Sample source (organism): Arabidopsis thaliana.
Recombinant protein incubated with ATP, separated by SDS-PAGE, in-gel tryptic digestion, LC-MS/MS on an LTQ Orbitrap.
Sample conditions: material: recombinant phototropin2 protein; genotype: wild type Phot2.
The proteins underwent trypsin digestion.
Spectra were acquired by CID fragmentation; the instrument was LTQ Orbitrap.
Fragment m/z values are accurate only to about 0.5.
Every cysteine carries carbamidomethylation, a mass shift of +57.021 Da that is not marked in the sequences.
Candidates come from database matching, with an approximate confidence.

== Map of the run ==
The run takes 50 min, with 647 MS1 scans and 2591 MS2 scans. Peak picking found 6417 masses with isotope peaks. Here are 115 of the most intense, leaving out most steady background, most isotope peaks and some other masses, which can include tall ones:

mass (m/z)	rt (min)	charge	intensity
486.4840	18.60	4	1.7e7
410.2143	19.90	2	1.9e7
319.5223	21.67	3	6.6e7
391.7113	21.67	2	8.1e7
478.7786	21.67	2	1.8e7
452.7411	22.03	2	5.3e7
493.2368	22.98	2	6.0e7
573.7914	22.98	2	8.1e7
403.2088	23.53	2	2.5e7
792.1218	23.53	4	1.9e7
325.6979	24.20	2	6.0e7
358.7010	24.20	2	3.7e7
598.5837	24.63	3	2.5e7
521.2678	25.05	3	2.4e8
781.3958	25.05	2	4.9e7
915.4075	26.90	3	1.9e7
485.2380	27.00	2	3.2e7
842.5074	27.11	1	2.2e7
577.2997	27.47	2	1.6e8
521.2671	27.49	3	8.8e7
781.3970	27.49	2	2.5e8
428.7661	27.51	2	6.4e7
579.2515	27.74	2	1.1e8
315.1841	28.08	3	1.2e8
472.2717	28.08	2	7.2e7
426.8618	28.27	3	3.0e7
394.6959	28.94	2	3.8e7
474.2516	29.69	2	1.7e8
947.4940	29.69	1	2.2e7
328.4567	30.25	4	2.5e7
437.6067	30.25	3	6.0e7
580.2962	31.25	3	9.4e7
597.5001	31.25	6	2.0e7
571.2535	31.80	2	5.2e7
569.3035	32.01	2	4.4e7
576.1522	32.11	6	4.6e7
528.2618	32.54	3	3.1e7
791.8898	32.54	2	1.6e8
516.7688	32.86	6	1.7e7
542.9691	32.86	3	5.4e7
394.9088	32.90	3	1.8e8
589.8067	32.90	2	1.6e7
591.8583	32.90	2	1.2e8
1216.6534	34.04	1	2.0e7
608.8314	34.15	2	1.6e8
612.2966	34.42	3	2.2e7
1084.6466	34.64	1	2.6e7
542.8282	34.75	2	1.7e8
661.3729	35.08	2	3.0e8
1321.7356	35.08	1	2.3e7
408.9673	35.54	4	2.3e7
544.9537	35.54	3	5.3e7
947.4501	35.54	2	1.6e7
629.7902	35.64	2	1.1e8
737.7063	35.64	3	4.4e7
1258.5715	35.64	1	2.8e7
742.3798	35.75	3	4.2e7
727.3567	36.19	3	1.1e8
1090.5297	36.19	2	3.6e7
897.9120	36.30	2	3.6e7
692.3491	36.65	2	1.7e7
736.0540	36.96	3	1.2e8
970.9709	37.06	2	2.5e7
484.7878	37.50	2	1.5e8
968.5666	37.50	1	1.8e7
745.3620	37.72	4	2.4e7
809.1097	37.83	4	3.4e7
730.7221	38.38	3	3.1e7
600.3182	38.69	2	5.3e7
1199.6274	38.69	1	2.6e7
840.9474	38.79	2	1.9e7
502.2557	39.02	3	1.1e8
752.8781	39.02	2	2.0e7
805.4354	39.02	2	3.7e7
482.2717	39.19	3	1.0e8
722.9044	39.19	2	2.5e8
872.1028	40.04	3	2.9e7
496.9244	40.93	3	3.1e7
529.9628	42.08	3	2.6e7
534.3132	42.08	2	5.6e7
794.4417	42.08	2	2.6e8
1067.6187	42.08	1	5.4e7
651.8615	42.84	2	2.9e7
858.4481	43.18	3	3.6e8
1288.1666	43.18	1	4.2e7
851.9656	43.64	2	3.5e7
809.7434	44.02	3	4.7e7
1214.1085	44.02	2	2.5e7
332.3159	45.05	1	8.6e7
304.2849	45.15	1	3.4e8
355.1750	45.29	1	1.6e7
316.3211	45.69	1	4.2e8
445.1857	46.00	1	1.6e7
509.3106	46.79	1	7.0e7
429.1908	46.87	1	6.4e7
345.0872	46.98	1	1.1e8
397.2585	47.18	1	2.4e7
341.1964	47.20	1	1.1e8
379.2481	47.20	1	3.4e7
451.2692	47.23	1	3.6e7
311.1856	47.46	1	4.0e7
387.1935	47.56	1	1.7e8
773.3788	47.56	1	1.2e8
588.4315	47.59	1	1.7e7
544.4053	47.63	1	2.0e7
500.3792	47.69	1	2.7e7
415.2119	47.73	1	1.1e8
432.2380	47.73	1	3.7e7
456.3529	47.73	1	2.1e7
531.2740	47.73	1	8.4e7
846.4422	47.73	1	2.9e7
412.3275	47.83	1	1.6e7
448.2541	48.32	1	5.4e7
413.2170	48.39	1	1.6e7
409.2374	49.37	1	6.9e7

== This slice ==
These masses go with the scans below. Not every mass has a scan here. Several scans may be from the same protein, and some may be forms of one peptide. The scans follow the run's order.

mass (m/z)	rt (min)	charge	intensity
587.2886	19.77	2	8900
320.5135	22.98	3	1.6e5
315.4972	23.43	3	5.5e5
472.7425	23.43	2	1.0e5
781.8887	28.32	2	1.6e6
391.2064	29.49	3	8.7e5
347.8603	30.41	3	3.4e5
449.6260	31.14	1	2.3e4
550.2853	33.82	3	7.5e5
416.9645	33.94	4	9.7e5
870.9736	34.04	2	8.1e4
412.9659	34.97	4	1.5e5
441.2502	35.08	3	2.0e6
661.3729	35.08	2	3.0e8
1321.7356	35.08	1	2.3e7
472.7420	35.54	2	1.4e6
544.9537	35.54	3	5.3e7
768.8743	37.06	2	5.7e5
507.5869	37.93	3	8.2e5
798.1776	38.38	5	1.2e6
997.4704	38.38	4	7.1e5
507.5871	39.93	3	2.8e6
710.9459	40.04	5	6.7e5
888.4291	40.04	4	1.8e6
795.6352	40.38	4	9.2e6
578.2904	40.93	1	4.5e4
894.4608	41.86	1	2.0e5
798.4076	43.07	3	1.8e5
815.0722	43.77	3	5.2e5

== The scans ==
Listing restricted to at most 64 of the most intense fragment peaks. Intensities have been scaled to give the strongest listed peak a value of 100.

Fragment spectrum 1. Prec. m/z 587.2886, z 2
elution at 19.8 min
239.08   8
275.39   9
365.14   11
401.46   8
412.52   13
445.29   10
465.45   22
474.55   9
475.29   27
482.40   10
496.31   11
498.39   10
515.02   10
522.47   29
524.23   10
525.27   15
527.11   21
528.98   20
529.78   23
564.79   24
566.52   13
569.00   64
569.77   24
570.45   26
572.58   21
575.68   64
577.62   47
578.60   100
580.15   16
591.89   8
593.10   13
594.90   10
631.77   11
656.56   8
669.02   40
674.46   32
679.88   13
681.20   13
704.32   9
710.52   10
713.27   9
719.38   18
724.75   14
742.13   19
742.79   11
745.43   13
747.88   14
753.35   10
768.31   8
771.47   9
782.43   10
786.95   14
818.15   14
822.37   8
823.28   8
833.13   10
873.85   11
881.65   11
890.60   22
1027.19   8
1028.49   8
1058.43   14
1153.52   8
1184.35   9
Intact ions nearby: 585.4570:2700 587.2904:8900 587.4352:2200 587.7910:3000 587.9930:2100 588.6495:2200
What each peak is: y2+ +QK (275.39) | y4+ +TV (475.29) | y6+ +QA (674.46) | y8+ +TD (890.60) | y6-H2O+ (656.56) | y7-H2O+ (771.47) | b8-H2O+ (782.43) | prec-H2O++ (578.60)
Leading candidate: GPETDQATVQK (confident)

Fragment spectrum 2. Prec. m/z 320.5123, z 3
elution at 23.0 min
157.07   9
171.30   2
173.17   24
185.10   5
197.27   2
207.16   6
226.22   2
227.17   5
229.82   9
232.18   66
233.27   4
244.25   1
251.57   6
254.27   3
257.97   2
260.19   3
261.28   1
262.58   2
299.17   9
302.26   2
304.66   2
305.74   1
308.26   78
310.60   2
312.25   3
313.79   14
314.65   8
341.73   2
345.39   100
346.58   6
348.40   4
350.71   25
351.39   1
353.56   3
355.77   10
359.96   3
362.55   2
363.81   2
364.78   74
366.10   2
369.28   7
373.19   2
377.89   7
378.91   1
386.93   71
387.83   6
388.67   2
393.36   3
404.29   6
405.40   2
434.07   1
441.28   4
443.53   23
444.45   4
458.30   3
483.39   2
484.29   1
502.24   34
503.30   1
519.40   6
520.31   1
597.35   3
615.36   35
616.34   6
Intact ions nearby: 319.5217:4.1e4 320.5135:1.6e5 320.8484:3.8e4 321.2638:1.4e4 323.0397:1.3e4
What each peak is: y2+ +GR (232.18) | y3+ +L (345.39) | y3++ (173.17) | y4+ +I (458.30) | y4++ (229.82) | b4+ (502.24) | b5+ +I (615.36) | b5++ (308.26) | b6++ +L (364.78) | y1-H2O+ (157.07) | b2-H2O+ (226.22) | b5-H2O++ (299.17) | b6-H2O++ (355.77) | b4+ 13C (503.30) | b5+ 13C (616.34)
Leading candidate: SREEILGR (confident)

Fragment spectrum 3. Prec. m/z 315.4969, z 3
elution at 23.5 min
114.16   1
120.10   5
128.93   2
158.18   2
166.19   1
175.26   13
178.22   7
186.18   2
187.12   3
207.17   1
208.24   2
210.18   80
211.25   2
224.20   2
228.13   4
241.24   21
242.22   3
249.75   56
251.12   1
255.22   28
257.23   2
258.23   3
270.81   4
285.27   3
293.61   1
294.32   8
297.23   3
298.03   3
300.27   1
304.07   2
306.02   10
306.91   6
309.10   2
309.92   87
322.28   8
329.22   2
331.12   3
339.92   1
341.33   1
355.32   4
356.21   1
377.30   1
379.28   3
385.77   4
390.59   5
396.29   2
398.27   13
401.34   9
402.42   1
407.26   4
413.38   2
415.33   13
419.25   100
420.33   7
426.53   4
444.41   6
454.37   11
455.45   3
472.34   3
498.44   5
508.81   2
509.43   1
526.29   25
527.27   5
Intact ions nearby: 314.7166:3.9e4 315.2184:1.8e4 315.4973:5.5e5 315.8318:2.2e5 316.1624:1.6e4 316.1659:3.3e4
What each peak is: y1+ +R (175.26) | y3+ +PM[Oxidation] (419.25) | y3++ (210.18) | b2+ +FH (285.27) | b3+ +L (398.27) | b4+ +Q (526.29) | b6++ +PM[Oxidation] (385.77) | y1-NH3+ (158.18) | y3-H2O+ (401.34) | prec-H2O+++ (309.92) | y3-H2O+ 13C (402.42) | y3+ 13C (420.33) | b4+ 13C (527.27)
Leading candidate: FHLQPM[Oxidation]R (probable); alternatively FHLQP[Oxidation]MR (unlikely)
Localization is not certain.

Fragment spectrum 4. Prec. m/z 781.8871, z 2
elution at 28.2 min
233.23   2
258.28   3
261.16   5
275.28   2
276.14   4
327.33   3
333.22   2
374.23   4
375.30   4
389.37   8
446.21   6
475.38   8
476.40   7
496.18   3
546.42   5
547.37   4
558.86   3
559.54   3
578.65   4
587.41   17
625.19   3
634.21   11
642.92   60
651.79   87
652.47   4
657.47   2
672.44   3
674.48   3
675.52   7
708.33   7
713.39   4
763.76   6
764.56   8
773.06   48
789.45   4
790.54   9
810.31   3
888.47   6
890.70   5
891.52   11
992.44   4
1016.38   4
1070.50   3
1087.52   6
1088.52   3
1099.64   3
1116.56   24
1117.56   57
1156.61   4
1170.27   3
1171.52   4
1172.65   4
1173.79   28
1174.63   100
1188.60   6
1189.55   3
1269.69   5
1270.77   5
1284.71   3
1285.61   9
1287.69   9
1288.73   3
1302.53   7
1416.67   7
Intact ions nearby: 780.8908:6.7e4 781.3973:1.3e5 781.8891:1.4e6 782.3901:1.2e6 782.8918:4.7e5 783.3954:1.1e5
What each peak is: y2+ +Q[Deamidated]K (276.14) | y3+ +V (375.30) | y6+ +QAT (675.52) | y7+ +D (790.54) | y8+ +T (891.52) | y10+ +PE (1117.56) | y10++ (559.54) | y11+ +G (1174.63) | y12+ +Q (1302.53) | y12++ (651.79) | b2+ +FL (261.16) | b3+ +Q (389.37) | b6+ +GPE (672.44) | b8+ +TD (888.47) | b9+ +Q (1016.38) | b10+ +A (1087.52) | b11+ +T (1188.60) | b12+ +V (1287.69) | b13+ +Q[Deamidated] (1416.67) | y2-H2O+ (258.28) | y6-H2O+ (657.47) | y10-H2O+ (1099.64) | y11-H2O+ (1156.61) | y12-H2O+ (1284.71) | y12-NH3+ (1285.61) | y12-H2O++ (642.92) | b10-NH3+ (1070.50) | b11-NH3+ (1171.52) | b12-H2O+ (1269.69) | a2+ (233.23) | prec-H2O++ (773.06) | b10+ 13C (1088.52) | b11+ 13C (1189.55) | b12+ 13C (1288.73)
Leading candidate: FLQGPETDQATVQ[Deamidated]K (probable); alternatively FLQGPETDQ[Deamidated]ATVQK (unlikely)
Localization is not certain.

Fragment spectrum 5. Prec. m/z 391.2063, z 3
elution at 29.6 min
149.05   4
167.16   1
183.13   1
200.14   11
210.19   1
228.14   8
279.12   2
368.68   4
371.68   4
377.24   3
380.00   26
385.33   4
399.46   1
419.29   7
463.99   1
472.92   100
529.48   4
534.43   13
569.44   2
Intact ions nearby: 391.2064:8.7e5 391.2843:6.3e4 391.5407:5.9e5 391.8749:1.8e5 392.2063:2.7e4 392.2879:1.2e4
What each peak is: y3+ +PM[Oxidation]R (419.29) | y7++ (472.92) | y8++ +I (529.48) | b2+ +NI (228.14) | b6++ (377.24) | a2+ (200.14) | prec-H2O+++ (385.33)
Leading candidate: NIFHLQPM[Oxidation]R (possible); alternatively NLFHLQPM[Oxidation]R (possible); alternatively NIFHLQP[Oxidation]MR (unlikely)

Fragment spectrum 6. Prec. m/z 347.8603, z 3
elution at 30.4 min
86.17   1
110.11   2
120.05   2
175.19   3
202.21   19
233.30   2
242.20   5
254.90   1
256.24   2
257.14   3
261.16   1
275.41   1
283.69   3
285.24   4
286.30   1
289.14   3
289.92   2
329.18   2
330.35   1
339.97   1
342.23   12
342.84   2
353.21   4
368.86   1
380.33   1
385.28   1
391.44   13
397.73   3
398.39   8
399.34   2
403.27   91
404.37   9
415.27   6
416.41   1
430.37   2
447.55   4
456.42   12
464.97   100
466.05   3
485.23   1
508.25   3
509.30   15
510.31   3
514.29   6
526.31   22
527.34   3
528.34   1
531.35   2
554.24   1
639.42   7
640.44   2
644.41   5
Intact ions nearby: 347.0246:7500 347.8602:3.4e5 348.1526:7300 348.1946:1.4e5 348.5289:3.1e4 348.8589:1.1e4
What each peak is: y1+ +R (175.19) | y3+ +PM (403.27) | y3++ (202.21) | y4+ +Q (531.35) | y5+ +L (644.41) | y6++ +H (391.44) | y7++ +F (464.97) | b3+ +IFH (398.39) | b5+ +LQ (639.42) | y2-NH3+ (289.14) | y4-NH3+ (514.29) | y7-NH3++ (456.42) | prec-H2O+++ (342.23) | b3+ 13C (399.34) | y3+ 13C (404.37) | b5+ 13C (640.44)
Leading candidate: IFHLQPMR (possible); alternatively LFHLQPMR (possible)
The I/L forms fit the peaks equally well.

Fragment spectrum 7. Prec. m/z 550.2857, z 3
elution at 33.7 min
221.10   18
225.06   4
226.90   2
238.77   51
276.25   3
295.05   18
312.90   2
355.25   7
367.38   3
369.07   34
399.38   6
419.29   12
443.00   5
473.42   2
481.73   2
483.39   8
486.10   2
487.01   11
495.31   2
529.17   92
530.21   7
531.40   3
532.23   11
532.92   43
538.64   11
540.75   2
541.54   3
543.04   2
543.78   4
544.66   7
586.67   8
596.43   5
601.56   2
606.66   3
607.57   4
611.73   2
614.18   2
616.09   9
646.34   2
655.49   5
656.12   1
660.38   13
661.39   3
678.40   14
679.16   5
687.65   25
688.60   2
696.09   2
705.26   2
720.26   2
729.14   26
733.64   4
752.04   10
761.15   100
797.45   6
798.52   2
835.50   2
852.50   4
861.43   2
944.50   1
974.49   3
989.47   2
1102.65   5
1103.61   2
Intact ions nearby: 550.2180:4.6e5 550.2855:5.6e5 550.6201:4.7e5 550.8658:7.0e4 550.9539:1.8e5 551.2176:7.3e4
What each peak is: y3+ +PM[Oxidation]R (419.29) | y5+ +LQ (660.38) | y6+ +H (797.45) | y6++ (399.38) | y7+ +F (944.50) | y9++ +NI (586.67) | y10++ +W[Oxidation] (687.65) | y11++ +F (761.15) | b2+ +KF (276.25) | b5+ +W[Oxidation]NI (705.26) | b6+ +F (852.50) | b7+ +H (989.47) | b8+ +L (1102.65) | b9++ +Q (616.09) | b11-H2O++ (729.14) | y8++ or y4-H2O+ (529.17) | y5+ 13C (661.39) | y6+ 13C (798.52) | b8+ 13C (1103.61)
Leading candidate: KFW[Oxidation]NIFHLQPM[Oxidation]R (unlikely); alternatively KFW[Oxidation]NLFHLQPM[Oxidation]R (unlikely); alternatively KFW[Oxidation]NIFHLQP[Oxidation]MR (unlikely)

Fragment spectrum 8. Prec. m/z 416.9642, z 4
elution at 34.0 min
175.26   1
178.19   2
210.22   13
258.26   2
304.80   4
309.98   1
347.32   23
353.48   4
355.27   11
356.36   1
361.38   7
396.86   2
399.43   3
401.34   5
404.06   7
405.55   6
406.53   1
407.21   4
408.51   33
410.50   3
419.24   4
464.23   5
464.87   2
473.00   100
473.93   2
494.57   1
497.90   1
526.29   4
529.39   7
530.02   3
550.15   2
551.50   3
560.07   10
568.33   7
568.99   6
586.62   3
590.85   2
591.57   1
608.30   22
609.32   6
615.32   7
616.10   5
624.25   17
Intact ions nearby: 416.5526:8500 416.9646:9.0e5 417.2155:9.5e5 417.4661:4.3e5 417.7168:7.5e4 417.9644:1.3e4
What each peak is: y3+ +PM[Oxidation]R (419.24) | y3++ (210.22) | y6++ +HLQ (399.43) | y7++ +F (473.00) | b4+ (608.30) | b8++ (560.07) | b9++ +Q (624.25) | b4+ 13C (609.32)
Leading candidate: KFW[Dioxidation]NIFHLQPM[Oxidation]R (possible); alternatively KFW[Dioxidation]NLFHLQPM[Oxidation]R (possible); alternatively KFW[Dioxidation]NIFHLQP[Oxidation]MR (unlikely)

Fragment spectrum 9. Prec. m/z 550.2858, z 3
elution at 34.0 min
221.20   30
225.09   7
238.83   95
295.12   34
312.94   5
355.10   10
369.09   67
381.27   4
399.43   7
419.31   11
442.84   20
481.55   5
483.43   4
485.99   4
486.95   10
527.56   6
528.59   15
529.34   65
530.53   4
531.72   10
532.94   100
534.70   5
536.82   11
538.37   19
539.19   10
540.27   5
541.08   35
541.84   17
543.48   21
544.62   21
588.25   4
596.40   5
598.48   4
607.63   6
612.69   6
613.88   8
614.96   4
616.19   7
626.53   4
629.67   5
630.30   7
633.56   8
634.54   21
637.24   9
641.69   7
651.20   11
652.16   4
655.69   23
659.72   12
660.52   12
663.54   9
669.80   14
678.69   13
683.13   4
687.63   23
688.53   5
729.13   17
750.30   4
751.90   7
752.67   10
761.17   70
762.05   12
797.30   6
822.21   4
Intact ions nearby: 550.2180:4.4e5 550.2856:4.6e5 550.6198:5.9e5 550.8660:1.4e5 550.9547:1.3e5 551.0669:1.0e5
What each peak is: none made
Leading candidate: none found

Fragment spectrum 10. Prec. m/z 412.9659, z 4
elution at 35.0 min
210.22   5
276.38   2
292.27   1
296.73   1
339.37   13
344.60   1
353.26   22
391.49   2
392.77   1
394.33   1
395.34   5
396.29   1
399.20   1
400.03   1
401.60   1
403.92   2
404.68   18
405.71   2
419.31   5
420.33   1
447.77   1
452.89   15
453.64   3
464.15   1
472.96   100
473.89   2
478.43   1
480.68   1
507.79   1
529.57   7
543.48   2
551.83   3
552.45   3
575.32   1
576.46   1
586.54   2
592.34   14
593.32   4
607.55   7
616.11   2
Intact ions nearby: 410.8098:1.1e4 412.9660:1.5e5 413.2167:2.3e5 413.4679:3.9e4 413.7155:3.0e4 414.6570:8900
What each peak is: y3+ +PM[Oxidation]R (419.31) | y3++ (210.22) | y7++ (472.96) | y8++ +I (529.57) | y9++ +N (586.54) | b4+ (592.34) | b8++ (551.83) | b9++ +Q (616.11) | b5++ or y8+++ (353.26) | y3+ 13C (420.33) | b4+ 13C (593.32)
Leading candidate: KFW[Oxidation]NIFHLQPM[Oxidation]R (unlikely); alternatively KFW[Oxidation]NLFHLQPM[Oxidation]R (unlikely)
The I/L forms fit the peaks equally well.

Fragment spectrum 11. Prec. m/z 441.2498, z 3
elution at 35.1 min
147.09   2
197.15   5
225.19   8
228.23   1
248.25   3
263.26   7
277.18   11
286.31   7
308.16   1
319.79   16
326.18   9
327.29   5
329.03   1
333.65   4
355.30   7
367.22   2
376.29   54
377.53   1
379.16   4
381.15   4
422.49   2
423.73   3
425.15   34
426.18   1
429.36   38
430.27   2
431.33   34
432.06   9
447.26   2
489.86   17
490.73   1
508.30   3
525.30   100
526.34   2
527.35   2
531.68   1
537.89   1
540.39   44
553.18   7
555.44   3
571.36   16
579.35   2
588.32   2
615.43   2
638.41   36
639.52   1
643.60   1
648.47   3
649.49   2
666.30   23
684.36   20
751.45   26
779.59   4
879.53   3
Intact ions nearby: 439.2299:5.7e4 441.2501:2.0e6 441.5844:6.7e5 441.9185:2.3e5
What each peak is: y2+ +TK (248.25) | y4+ +NY (525.30) | y4++ (263.26) | y5+ +I (638.41) | y5++ (319.79) | y6+ +L (751.45) | y6++ (376.29) | y7+ +Q (879.53) | y8++ +V (489.86) | y9++ +T (540.39) | b5+ (571.36) | b5++ (286.31) | b6+ +L (684.36) | y4-NH3+ (508.30) | y7-H2O++ (431.33) | b2-H2O+ (225.19) | b3-H2O+ (326.18) | b5-H2O++ (277.18) | b7-H2O+ (779.59) | b8-H2O++ (447.26) | b10-H2O++ (579.35) | y4+ 13C (526.34) | y5+ 13C (639.52)
Leading candidate: EITVQLINYTK (confident)

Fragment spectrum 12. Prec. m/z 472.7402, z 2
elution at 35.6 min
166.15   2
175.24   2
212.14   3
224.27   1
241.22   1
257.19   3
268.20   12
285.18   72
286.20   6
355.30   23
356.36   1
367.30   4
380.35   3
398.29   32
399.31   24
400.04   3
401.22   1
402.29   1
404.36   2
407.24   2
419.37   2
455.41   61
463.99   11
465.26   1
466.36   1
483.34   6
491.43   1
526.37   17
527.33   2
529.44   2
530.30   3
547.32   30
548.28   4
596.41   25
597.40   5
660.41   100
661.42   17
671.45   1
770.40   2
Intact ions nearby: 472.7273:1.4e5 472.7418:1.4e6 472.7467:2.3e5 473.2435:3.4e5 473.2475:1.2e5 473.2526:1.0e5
Same neutral mass as scan 3, at another charge, but 12 min later. Recurring here: that scan's b2+, b3+, b4+ and y1+.
What each peak is: y1+ +R (175.24) | y4+ +QPM[Oxidation] (547.32) | y5+ +L (660.41) | b2+ +FH (285.18) | b3+ +L (398.29) | b4+ +Q (526.37) | b6+ +PM[Oxidation] (770.40) | y4-NH3+ (530.30) | b2-NH3+ (268.20) | b3-H2O+ (380.35) | a2+ (257.19) | prec-H2O++ (463.99) | b4+ 13C (527.33) | y4+ 13C (548.28) | y5+ 13C (661.42)
Leading candidate: FHLQPM[Oxidation]R (likely); alternatively FHLQP[Oxidation]MR (unlikely)
Localization is not certain.

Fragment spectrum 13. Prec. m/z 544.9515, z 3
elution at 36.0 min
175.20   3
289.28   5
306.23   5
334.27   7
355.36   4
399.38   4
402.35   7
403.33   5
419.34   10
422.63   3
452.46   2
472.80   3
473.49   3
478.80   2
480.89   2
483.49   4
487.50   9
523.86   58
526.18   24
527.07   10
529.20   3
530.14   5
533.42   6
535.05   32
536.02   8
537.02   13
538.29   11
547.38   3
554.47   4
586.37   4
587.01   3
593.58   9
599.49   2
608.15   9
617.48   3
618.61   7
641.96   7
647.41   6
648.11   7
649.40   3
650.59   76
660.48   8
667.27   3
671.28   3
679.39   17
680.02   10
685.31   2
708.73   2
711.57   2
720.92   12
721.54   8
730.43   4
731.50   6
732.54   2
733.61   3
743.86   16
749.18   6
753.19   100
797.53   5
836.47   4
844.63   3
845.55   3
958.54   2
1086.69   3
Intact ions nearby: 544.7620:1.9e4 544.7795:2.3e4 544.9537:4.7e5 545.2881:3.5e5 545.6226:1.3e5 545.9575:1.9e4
What each peak is: y1+ +R (175.20) | y2+ +M (306.23) | y3+ +P[Oxidation] (419.34) | y4+ +Q (547.38) | y5+ +L (660.48) | y6+ +H (797.53) | y6++ (399.38) | y7++ +F (472.80) | y9++ +NI (586.37) | y10++ +W (679.39) | y11++ +F (753.19) | b6+ (836.47) | b7++ +H (487.50) | b8+ +L (1086.69) | b9++ +Q (608.15) | b8-H2O++ (535.05) | b11-H2O++ (720.92)
Leading candidate: KFWNIFHLQP[Oxidation]MR (unlikely); alternatively KFWNLFHLQP[Oxidation]MR (unlikely); alternatively KFWNIFHLQPM[Oxidation]R (unlikely)

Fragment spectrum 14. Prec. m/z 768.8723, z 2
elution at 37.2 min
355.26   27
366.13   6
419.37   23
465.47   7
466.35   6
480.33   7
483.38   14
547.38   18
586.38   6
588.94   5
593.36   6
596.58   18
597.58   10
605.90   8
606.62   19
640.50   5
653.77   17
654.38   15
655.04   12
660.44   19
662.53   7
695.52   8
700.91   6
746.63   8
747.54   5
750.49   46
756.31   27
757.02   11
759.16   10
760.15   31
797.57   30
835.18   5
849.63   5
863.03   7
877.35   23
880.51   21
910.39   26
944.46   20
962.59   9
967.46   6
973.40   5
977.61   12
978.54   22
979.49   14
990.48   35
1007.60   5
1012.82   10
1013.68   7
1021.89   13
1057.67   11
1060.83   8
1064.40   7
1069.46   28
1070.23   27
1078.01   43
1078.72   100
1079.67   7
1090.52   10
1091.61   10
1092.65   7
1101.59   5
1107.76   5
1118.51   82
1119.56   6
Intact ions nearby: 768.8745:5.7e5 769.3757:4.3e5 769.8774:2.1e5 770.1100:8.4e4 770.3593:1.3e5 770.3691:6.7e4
What each peak is: y3+ +PM[Oxidation]R (419.37) | y4+ +Q (547.38) | y5+ +L (660.44) | y6+ +H (797.57) | y7+ +F (944.46) | y8+ +I (1057.67) | y9++ +N (586.38) | y10++ +W[Dioxidation] (695.52) | b2+ +FW[Dioxidation] (366.13) | b3+ +N (480.33) | b4+ +I (593.36) | b6+ +FH (877.35) | b7+ +L (990.48) | b8+ +Q (1118.51) | b7-NH3+ (973.40) | b8-NH3+ (1101.59) | prec-H2O++ (760.15) | b8+ 13C (1119.56)
Leading candidate: FW[Dioxidation]NIFHLQPM[Oxidation]R (possible); alternatively FW[Dioxidation]NLFHLQPM[Oxidation]R (possible); alternatively FW[Dioxidation]NIFHLQP[Oxidation]MR (unlikely)

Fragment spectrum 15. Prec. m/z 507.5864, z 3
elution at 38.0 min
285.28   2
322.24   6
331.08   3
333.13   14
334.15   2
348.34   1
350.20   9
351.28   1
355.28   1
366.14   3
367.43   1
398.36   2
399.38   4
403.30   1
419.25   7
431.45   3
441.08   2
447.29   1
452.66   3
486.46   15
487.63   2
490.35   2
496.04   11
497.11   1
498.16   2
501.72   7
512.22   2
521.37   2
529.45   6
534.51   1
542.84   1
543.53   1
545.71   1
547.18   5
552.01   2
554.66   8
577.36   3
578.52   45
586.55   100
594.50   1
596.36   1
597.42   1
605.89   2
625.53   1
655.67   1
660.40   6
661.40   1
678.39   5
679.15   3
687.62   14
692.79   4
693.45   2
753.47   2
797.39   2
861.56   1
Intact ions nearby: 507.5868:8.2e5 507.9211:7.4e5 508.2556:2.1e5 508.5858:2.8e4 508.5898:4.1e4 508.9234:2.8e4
What each peak is: y3+ +PM[Oxidation]R (419.25) | y4+ +Q (547.18) | y5+ +L (660.40) | y6++ +H (399.38) | y8++ +IF (529.45) | y9++ +N (586.55) | y10++ +W[Oxidation] (687.62) | b2+ +FW[Oxidation] (350.20) | b4+ +NI (577.36) | b6++ +FH (431.45) | b2-NH3+ (333.13) | b2+ 13C (351.28) | y5+ 13C (661.40)
Leading candidate: FW[Oxidation]NIFHLQPM[Oxidation]R (unlikely); alternatively FW[Oxidation]NLFHLQPM[Oxidation]R (unlikely)
The I/L forms fit the peaks equally well.

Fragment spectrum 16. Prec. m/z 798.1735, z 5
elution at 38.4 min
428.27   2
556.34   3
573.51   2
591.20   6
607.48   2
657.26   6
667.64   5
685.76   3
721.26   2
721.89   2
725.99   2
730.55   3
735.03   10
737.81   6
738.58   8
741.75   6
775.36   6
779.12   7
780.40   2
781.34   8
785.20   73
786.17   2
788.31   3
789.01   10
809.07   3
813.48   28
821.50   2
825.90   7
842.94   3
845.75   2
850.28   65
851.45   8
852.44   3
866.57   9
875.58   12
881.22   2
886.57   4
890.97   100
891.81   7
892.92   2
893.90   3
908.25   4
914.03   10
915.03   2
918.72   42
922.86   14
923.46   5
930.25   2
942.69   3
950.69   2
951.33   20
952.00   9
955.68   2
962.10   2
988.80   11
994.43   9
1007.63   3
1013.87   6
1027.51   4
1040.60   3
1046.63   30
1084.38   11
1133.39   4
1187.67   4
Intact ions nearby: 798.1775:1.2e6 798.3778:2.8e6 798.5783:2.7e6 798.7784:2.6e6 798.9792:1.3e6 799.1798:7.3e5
What each peak is: none made
Leading candidate: no reliable match

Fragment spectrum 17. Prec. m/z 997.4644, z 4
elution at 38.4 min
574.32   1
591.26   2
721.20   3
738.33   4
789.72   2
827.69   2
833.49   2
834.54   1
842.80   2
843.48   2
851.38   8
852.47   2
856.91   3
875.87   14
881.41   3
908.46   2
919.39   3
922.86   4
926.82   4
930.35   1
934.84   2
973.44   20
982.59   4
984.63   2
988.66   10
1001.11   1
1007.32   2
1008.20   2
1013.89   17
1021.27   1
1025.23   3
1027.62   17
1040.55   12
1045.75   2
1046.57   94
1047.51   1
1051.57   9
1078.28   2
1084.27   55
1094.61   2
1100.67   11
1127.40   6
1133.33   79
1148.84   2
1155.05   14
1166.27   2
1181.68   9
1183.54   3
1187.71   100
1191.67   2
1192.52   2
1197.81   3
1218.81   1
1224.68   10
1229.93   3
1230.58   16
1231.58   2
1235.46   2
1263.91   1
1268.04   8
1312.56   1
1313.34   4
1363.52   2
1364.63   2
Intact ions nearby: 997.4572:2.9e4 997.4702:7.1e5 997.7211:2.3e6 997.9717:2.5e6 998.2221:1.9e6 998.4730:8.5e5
What each peak is: none made
Leading candidate: no peptide assigned

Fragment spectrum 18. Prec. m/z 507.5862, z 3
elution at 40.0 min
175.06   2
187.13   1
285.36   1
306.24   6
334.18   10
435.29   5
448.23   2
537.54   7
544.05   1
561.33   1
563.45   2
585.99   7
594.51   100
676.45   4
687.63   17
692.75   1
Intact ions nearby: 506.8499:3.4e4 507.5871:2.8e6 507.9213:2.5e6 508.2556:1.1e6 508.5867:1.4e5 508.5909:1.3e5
What each peak is: y1+ +R (175.06) | y3+ +P[Oxidation]M[Oxidation] (435.29) | y4+ +Q (563.45) | y5+ +L (676.45) | y8++ +IFH (537.54) | y9++ +N (594.51) | y10++ +W (687.63) | b2+ +FW (334.18) | b3+ +N (448.23) | b4+ +I (561.33) | a2+ (306.24)
Leading candidate: FWNIFHLQP[Oxidation]M[Oxidation]R (possible); alternatively FWNLFHLQP[Oxidation]M[Oxidation]R (possible)
The I/L forms fit the peaks equally well.

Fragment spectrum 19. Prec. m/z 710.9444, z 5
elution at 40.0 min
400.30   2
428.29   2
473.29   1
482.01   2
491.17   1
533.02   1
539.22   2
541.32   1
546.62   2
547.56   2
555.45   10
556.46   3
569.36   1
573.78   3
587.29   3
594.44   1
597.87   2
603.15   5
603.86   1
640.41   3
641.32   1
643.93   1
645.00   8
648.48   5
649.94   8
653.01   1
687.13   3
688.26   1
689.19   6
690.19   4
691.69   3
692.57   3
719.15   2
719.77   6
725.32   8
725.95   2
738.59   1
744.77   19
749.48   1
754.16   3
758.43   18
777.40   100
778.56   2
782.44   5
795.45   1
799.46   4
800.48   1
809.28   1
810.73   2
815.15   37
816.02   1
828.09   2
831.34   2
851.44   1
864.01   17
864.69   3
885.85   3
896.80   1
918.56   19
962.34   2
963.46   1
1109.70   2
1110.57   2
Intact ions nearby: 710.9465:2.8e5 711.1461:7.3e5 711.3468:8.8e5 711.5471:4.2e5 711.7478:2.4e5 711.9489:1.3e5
What each peak is: y19+++ (758.43) | y20+++ +G (777.40) | y21+++ +I (815.15) | y22+++ +F (864.01) | y23+++ +Y (918.56) | b7+ (799.46) | b8+ +Y (962.34) | b9+ +F (1109.70) | b9++ (555.45) | b11++ +IG (640.41) | y17-H3PO4+++ (649.94) | y20-H3PO4+++ or b13-H2O++ (744.77) | b7+ 13C (800.48) | b8+ 13C (963.46) | b9+ 13C (1110.57)
Leading candidate: DQKGELQYFIGVQLDGS[Phospho]DHVEPLQNRLSER (unlikely); alternatively DQKGELQYFIGVQLDGSDHVEPLQNRLS[Phospho]ER (unlikely)
Localization is not certain.

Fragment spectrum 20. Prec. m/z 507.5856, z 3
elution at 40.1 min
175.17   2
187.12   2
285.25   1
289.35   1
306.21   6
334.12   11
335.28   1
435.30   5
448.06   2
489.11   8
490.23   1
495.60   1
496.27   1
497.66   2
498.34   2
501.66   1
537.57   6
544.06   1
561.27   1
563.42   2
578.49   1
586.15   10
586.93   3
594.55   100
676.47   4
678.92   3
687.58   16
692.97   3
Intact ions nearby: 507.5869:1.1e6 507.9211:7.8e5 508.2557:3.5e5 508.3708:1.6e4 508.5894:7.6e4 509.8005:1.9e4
What each peak is: y1+ +R (175.17) | y3+ +P[Oxidation]M[Oxidation] (435.30) | y4+ +Q (563.42) | y5+ +L (676.47) | y8++ +IFH (537.57) | y9++ +N (594.55) | y10++ +W (687.58) | b2+ +FW (334.12) | y9-NH3++ (586.15) | a2+ (306.21)
Leading candidate: FWNIFHLQP[Oxidation]M[Oxidation]R (possible); alternatively FWNLFHLQP[Oxidation]M[Oxidation]R (possible)
The I/L forms fit the peaks equally well.

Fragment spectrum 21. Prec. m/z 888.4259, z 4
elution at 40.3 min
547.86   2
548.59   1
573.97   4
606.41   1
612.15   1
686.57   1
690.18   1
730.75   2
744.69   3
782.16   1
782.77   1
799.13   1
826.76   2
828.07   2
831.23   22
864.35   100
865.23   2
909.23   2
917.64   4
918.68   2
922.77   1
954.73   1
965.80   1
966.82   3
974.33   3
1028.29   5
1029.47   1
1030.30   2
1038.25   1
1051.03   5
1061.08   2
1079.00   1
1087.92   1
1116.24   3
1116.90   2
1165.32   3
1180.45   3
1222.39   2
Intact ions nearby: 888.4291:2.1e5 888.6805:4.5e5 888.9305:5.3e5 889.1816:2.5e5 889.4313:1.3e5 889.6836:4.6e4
What each peak is: y15++ (909.23) | y16++ +D (966.82) | y20++ (1165.32) | b21++ (1180.45) | y16-H3PO4++ (917.64) | y17-H3PO4++ (974.33) | y22-H3PO4+++ or y14-H3PO4++ (831.23) | prec-H3PO4++++ (864.35)
Leading candidate: DQKGELQYFIGVQLDGSDHVEPLQNRLS[Phospho]ER (possible); alternatively DQKGELQYFIGVQLDGS[Phospho]DHVEPLQNRLSER (unlikely)
Localization is not certain.

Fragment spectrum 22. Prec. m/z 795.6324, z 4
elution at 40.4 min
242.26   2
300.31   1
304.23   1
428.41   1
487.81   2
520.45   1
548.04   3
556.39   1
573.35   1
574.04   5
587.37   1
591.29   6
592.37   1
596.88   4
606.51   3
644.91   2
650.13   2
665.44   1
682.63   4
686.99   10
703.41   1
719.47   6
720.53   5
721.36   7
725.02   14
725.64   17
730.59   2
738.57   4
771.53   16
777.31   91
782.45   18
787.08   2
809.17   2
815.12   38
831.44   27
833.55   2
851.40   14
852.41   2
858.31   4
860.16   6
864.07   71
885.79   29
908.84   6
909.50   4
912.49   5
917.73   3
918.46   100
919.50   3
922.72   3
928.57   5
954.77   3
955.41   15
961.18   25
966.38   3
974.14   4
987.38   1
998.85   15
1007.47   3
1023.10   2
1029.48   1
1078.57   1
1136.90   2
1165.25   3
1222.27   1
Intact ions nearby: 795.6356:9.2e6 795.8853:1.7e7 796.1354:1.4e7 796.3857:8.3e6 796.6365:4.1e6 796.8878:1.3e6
What each peak is: y9++ (596.88) | y15++ (908.84) | y15+++ (606.51) | y16++ +D (966.38) | y18+++ +QL (725.02) | y20++ +GV (1165.25) | y20+++ (777.31) | y21+++ +I (815.12) | y22+++ +F (864.07) | y23+++ +Y (918.46) | y24+++ +Q (961.18) | y25+++ +L (998.85) | b5+ (591.29) | b7+ +FI (851.40) | b9+ +GV (1007.47) | y12-H3PO4++ (730.59) | y16-H3PO4++ (917.73) | y17-H3PO4++ (974.14) | y21-H3PO4+++ (782.45) | y23-H3PO4+++ (885.79) | b6-NH3+ (721.36) | y14-H3PO4++ or y22-H3PO4+++ (831.44) | prec-H3PO4++++ (771.53) | b5+ 13C (592.37) | b7+ 13C (852.41)
Leading candidate: GELQYFIGVQLDGSDHVEPLQNRLS[Phospho]ER (likely); alternatively GELQYFIGVQLDGS[Phospho]DHVEPLQNRLSER (unlikely)
Localization is not certain.

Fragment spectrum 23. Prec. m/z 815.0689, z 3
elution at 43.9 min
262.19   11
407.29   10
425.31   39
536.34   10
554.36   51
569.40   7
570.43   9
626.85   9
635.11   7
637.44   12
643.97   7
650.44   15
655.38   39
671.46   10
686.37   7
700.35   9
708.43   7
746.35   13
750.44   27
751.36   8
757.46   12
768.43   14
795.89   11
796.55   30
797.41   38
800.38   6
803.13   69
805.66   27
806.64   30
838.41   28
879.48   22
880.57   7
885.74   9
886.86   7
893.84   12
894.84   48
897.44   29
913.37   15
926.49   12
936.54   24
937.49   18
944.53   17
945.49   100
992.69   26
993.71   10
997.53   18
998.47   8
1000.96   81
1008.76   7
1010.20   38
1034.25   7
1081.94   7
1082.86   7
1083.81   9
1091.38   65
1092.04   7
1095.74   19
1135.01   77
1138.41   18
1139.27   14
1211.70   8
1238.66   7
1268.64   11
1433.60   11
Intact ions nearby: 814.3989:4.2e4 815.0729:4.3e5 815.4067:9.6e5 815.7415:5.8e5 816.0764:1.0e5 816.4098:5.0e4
What each peak is: none made
Leading candidate: unidentified

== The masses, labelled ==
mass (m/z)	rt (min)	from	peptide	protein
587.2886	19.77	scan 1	GPETDQATVQK	PHOT2
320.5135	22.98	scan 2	SREEILGR	PHOT2 (or a close relative)
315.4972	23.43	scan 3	FHLQPM[Oxidation]R (site uncertain)	PHOT2 (or a close relative)
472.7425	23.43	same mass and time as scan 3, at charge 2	FHLQPM[Oxidation]R (site uncertain)	PHOT2 (or a close relative)
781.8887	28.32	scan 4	FLQGPETDQATVQ[Deamidated]K (site uncertain)	PHOT2
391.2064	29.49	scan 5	NIFHLQPM[Oxidation]R (site uncertain)	PHOT2 (or a close relative)
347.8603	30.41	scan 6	IFHLQPMR (I or L uncertain)	PHOT2 (or a close relative)
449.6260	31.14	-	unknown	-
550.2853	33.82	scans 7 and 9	KFW[Oxidation]NIFHLQPM[Oxidation]R (only a guess)	PHOT2 (or a close relative), if the peptide is right
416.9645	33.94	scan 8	KFW[Dioxidation]NIFHLQPM[Oxidation]R (site uncertain)	PHOT2 (or a close relative)
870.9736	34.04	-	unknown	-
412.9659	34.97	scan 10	KFW[Oxidation]NIFHLQPM[Oxidation]R (only a guess)	PHOT2 (or a close relative), if the peptide is right
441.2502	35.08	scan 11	EITVQLINYTK	PHOT2
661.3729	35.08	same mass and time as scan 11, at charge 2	EITVQLINYTK	PHOT2
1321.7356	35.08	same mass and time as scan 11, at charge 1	EITVQLINYTK	PHOT2
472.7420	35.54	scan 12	FHLQPM[Oxidation]R (site uncertain)	PHOT2 (or a close relative)
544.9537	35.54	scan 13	KFWNIFHLQP[Oxidation]MR (site uncertain)	PHOT2 (or a close relative)
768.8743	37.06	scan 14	FW[Dioxidation]NIFHLQPM[Oxidation]R (site uncertain)	PHOT2 (or a close relative)
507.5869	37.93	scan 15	FW[Oxidation]NIFHLQPM[Oxidation]R (only a guess)	PHOT2 (or a close relative), if the peptide is right
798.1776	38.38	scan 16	unknown	-
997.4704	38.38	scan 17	unknown	-
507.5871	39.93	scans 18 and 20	FWNIFHLQP[Oxidation]M[Oxidation]R (I or L uncertain)	PHOT2 (or a close relative)
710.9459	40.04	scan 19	DQKGELQYFIGVQLDGS[Phospho]DHVEPLQNRLSER (only a guess)	PHOT2, if the peptide is right
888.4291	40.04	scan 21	DQKGELQYFIGVQLDGSDHVEPLQNRLS[Phospho]ER (uncertain)	PHOT2, if the peptide is right
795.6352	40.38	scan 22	GELQYFIGVQLDGSDHVEPLQNRLS[Phospho]ER (uncertain)	PHOT2, if the peptide is right
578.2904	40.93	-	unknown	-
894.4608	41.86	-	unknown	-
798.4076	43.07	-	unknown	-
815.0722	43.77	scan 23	unknown	-

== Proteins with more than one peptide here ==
- Scans 1, 2, 3, 4, 5, 6, 8, 11, 12, 13, 14, 18 and 20: 9 peptides of Phototropin-2 (PHOT2, P93025). These scans cover residues 417-424, 428-441, 451-461 and 465-476 of its 915 residues. 6 of the peptides could also come from a close relative. Scans 7, 10, 15, 19, 21 and 22 may belong here too.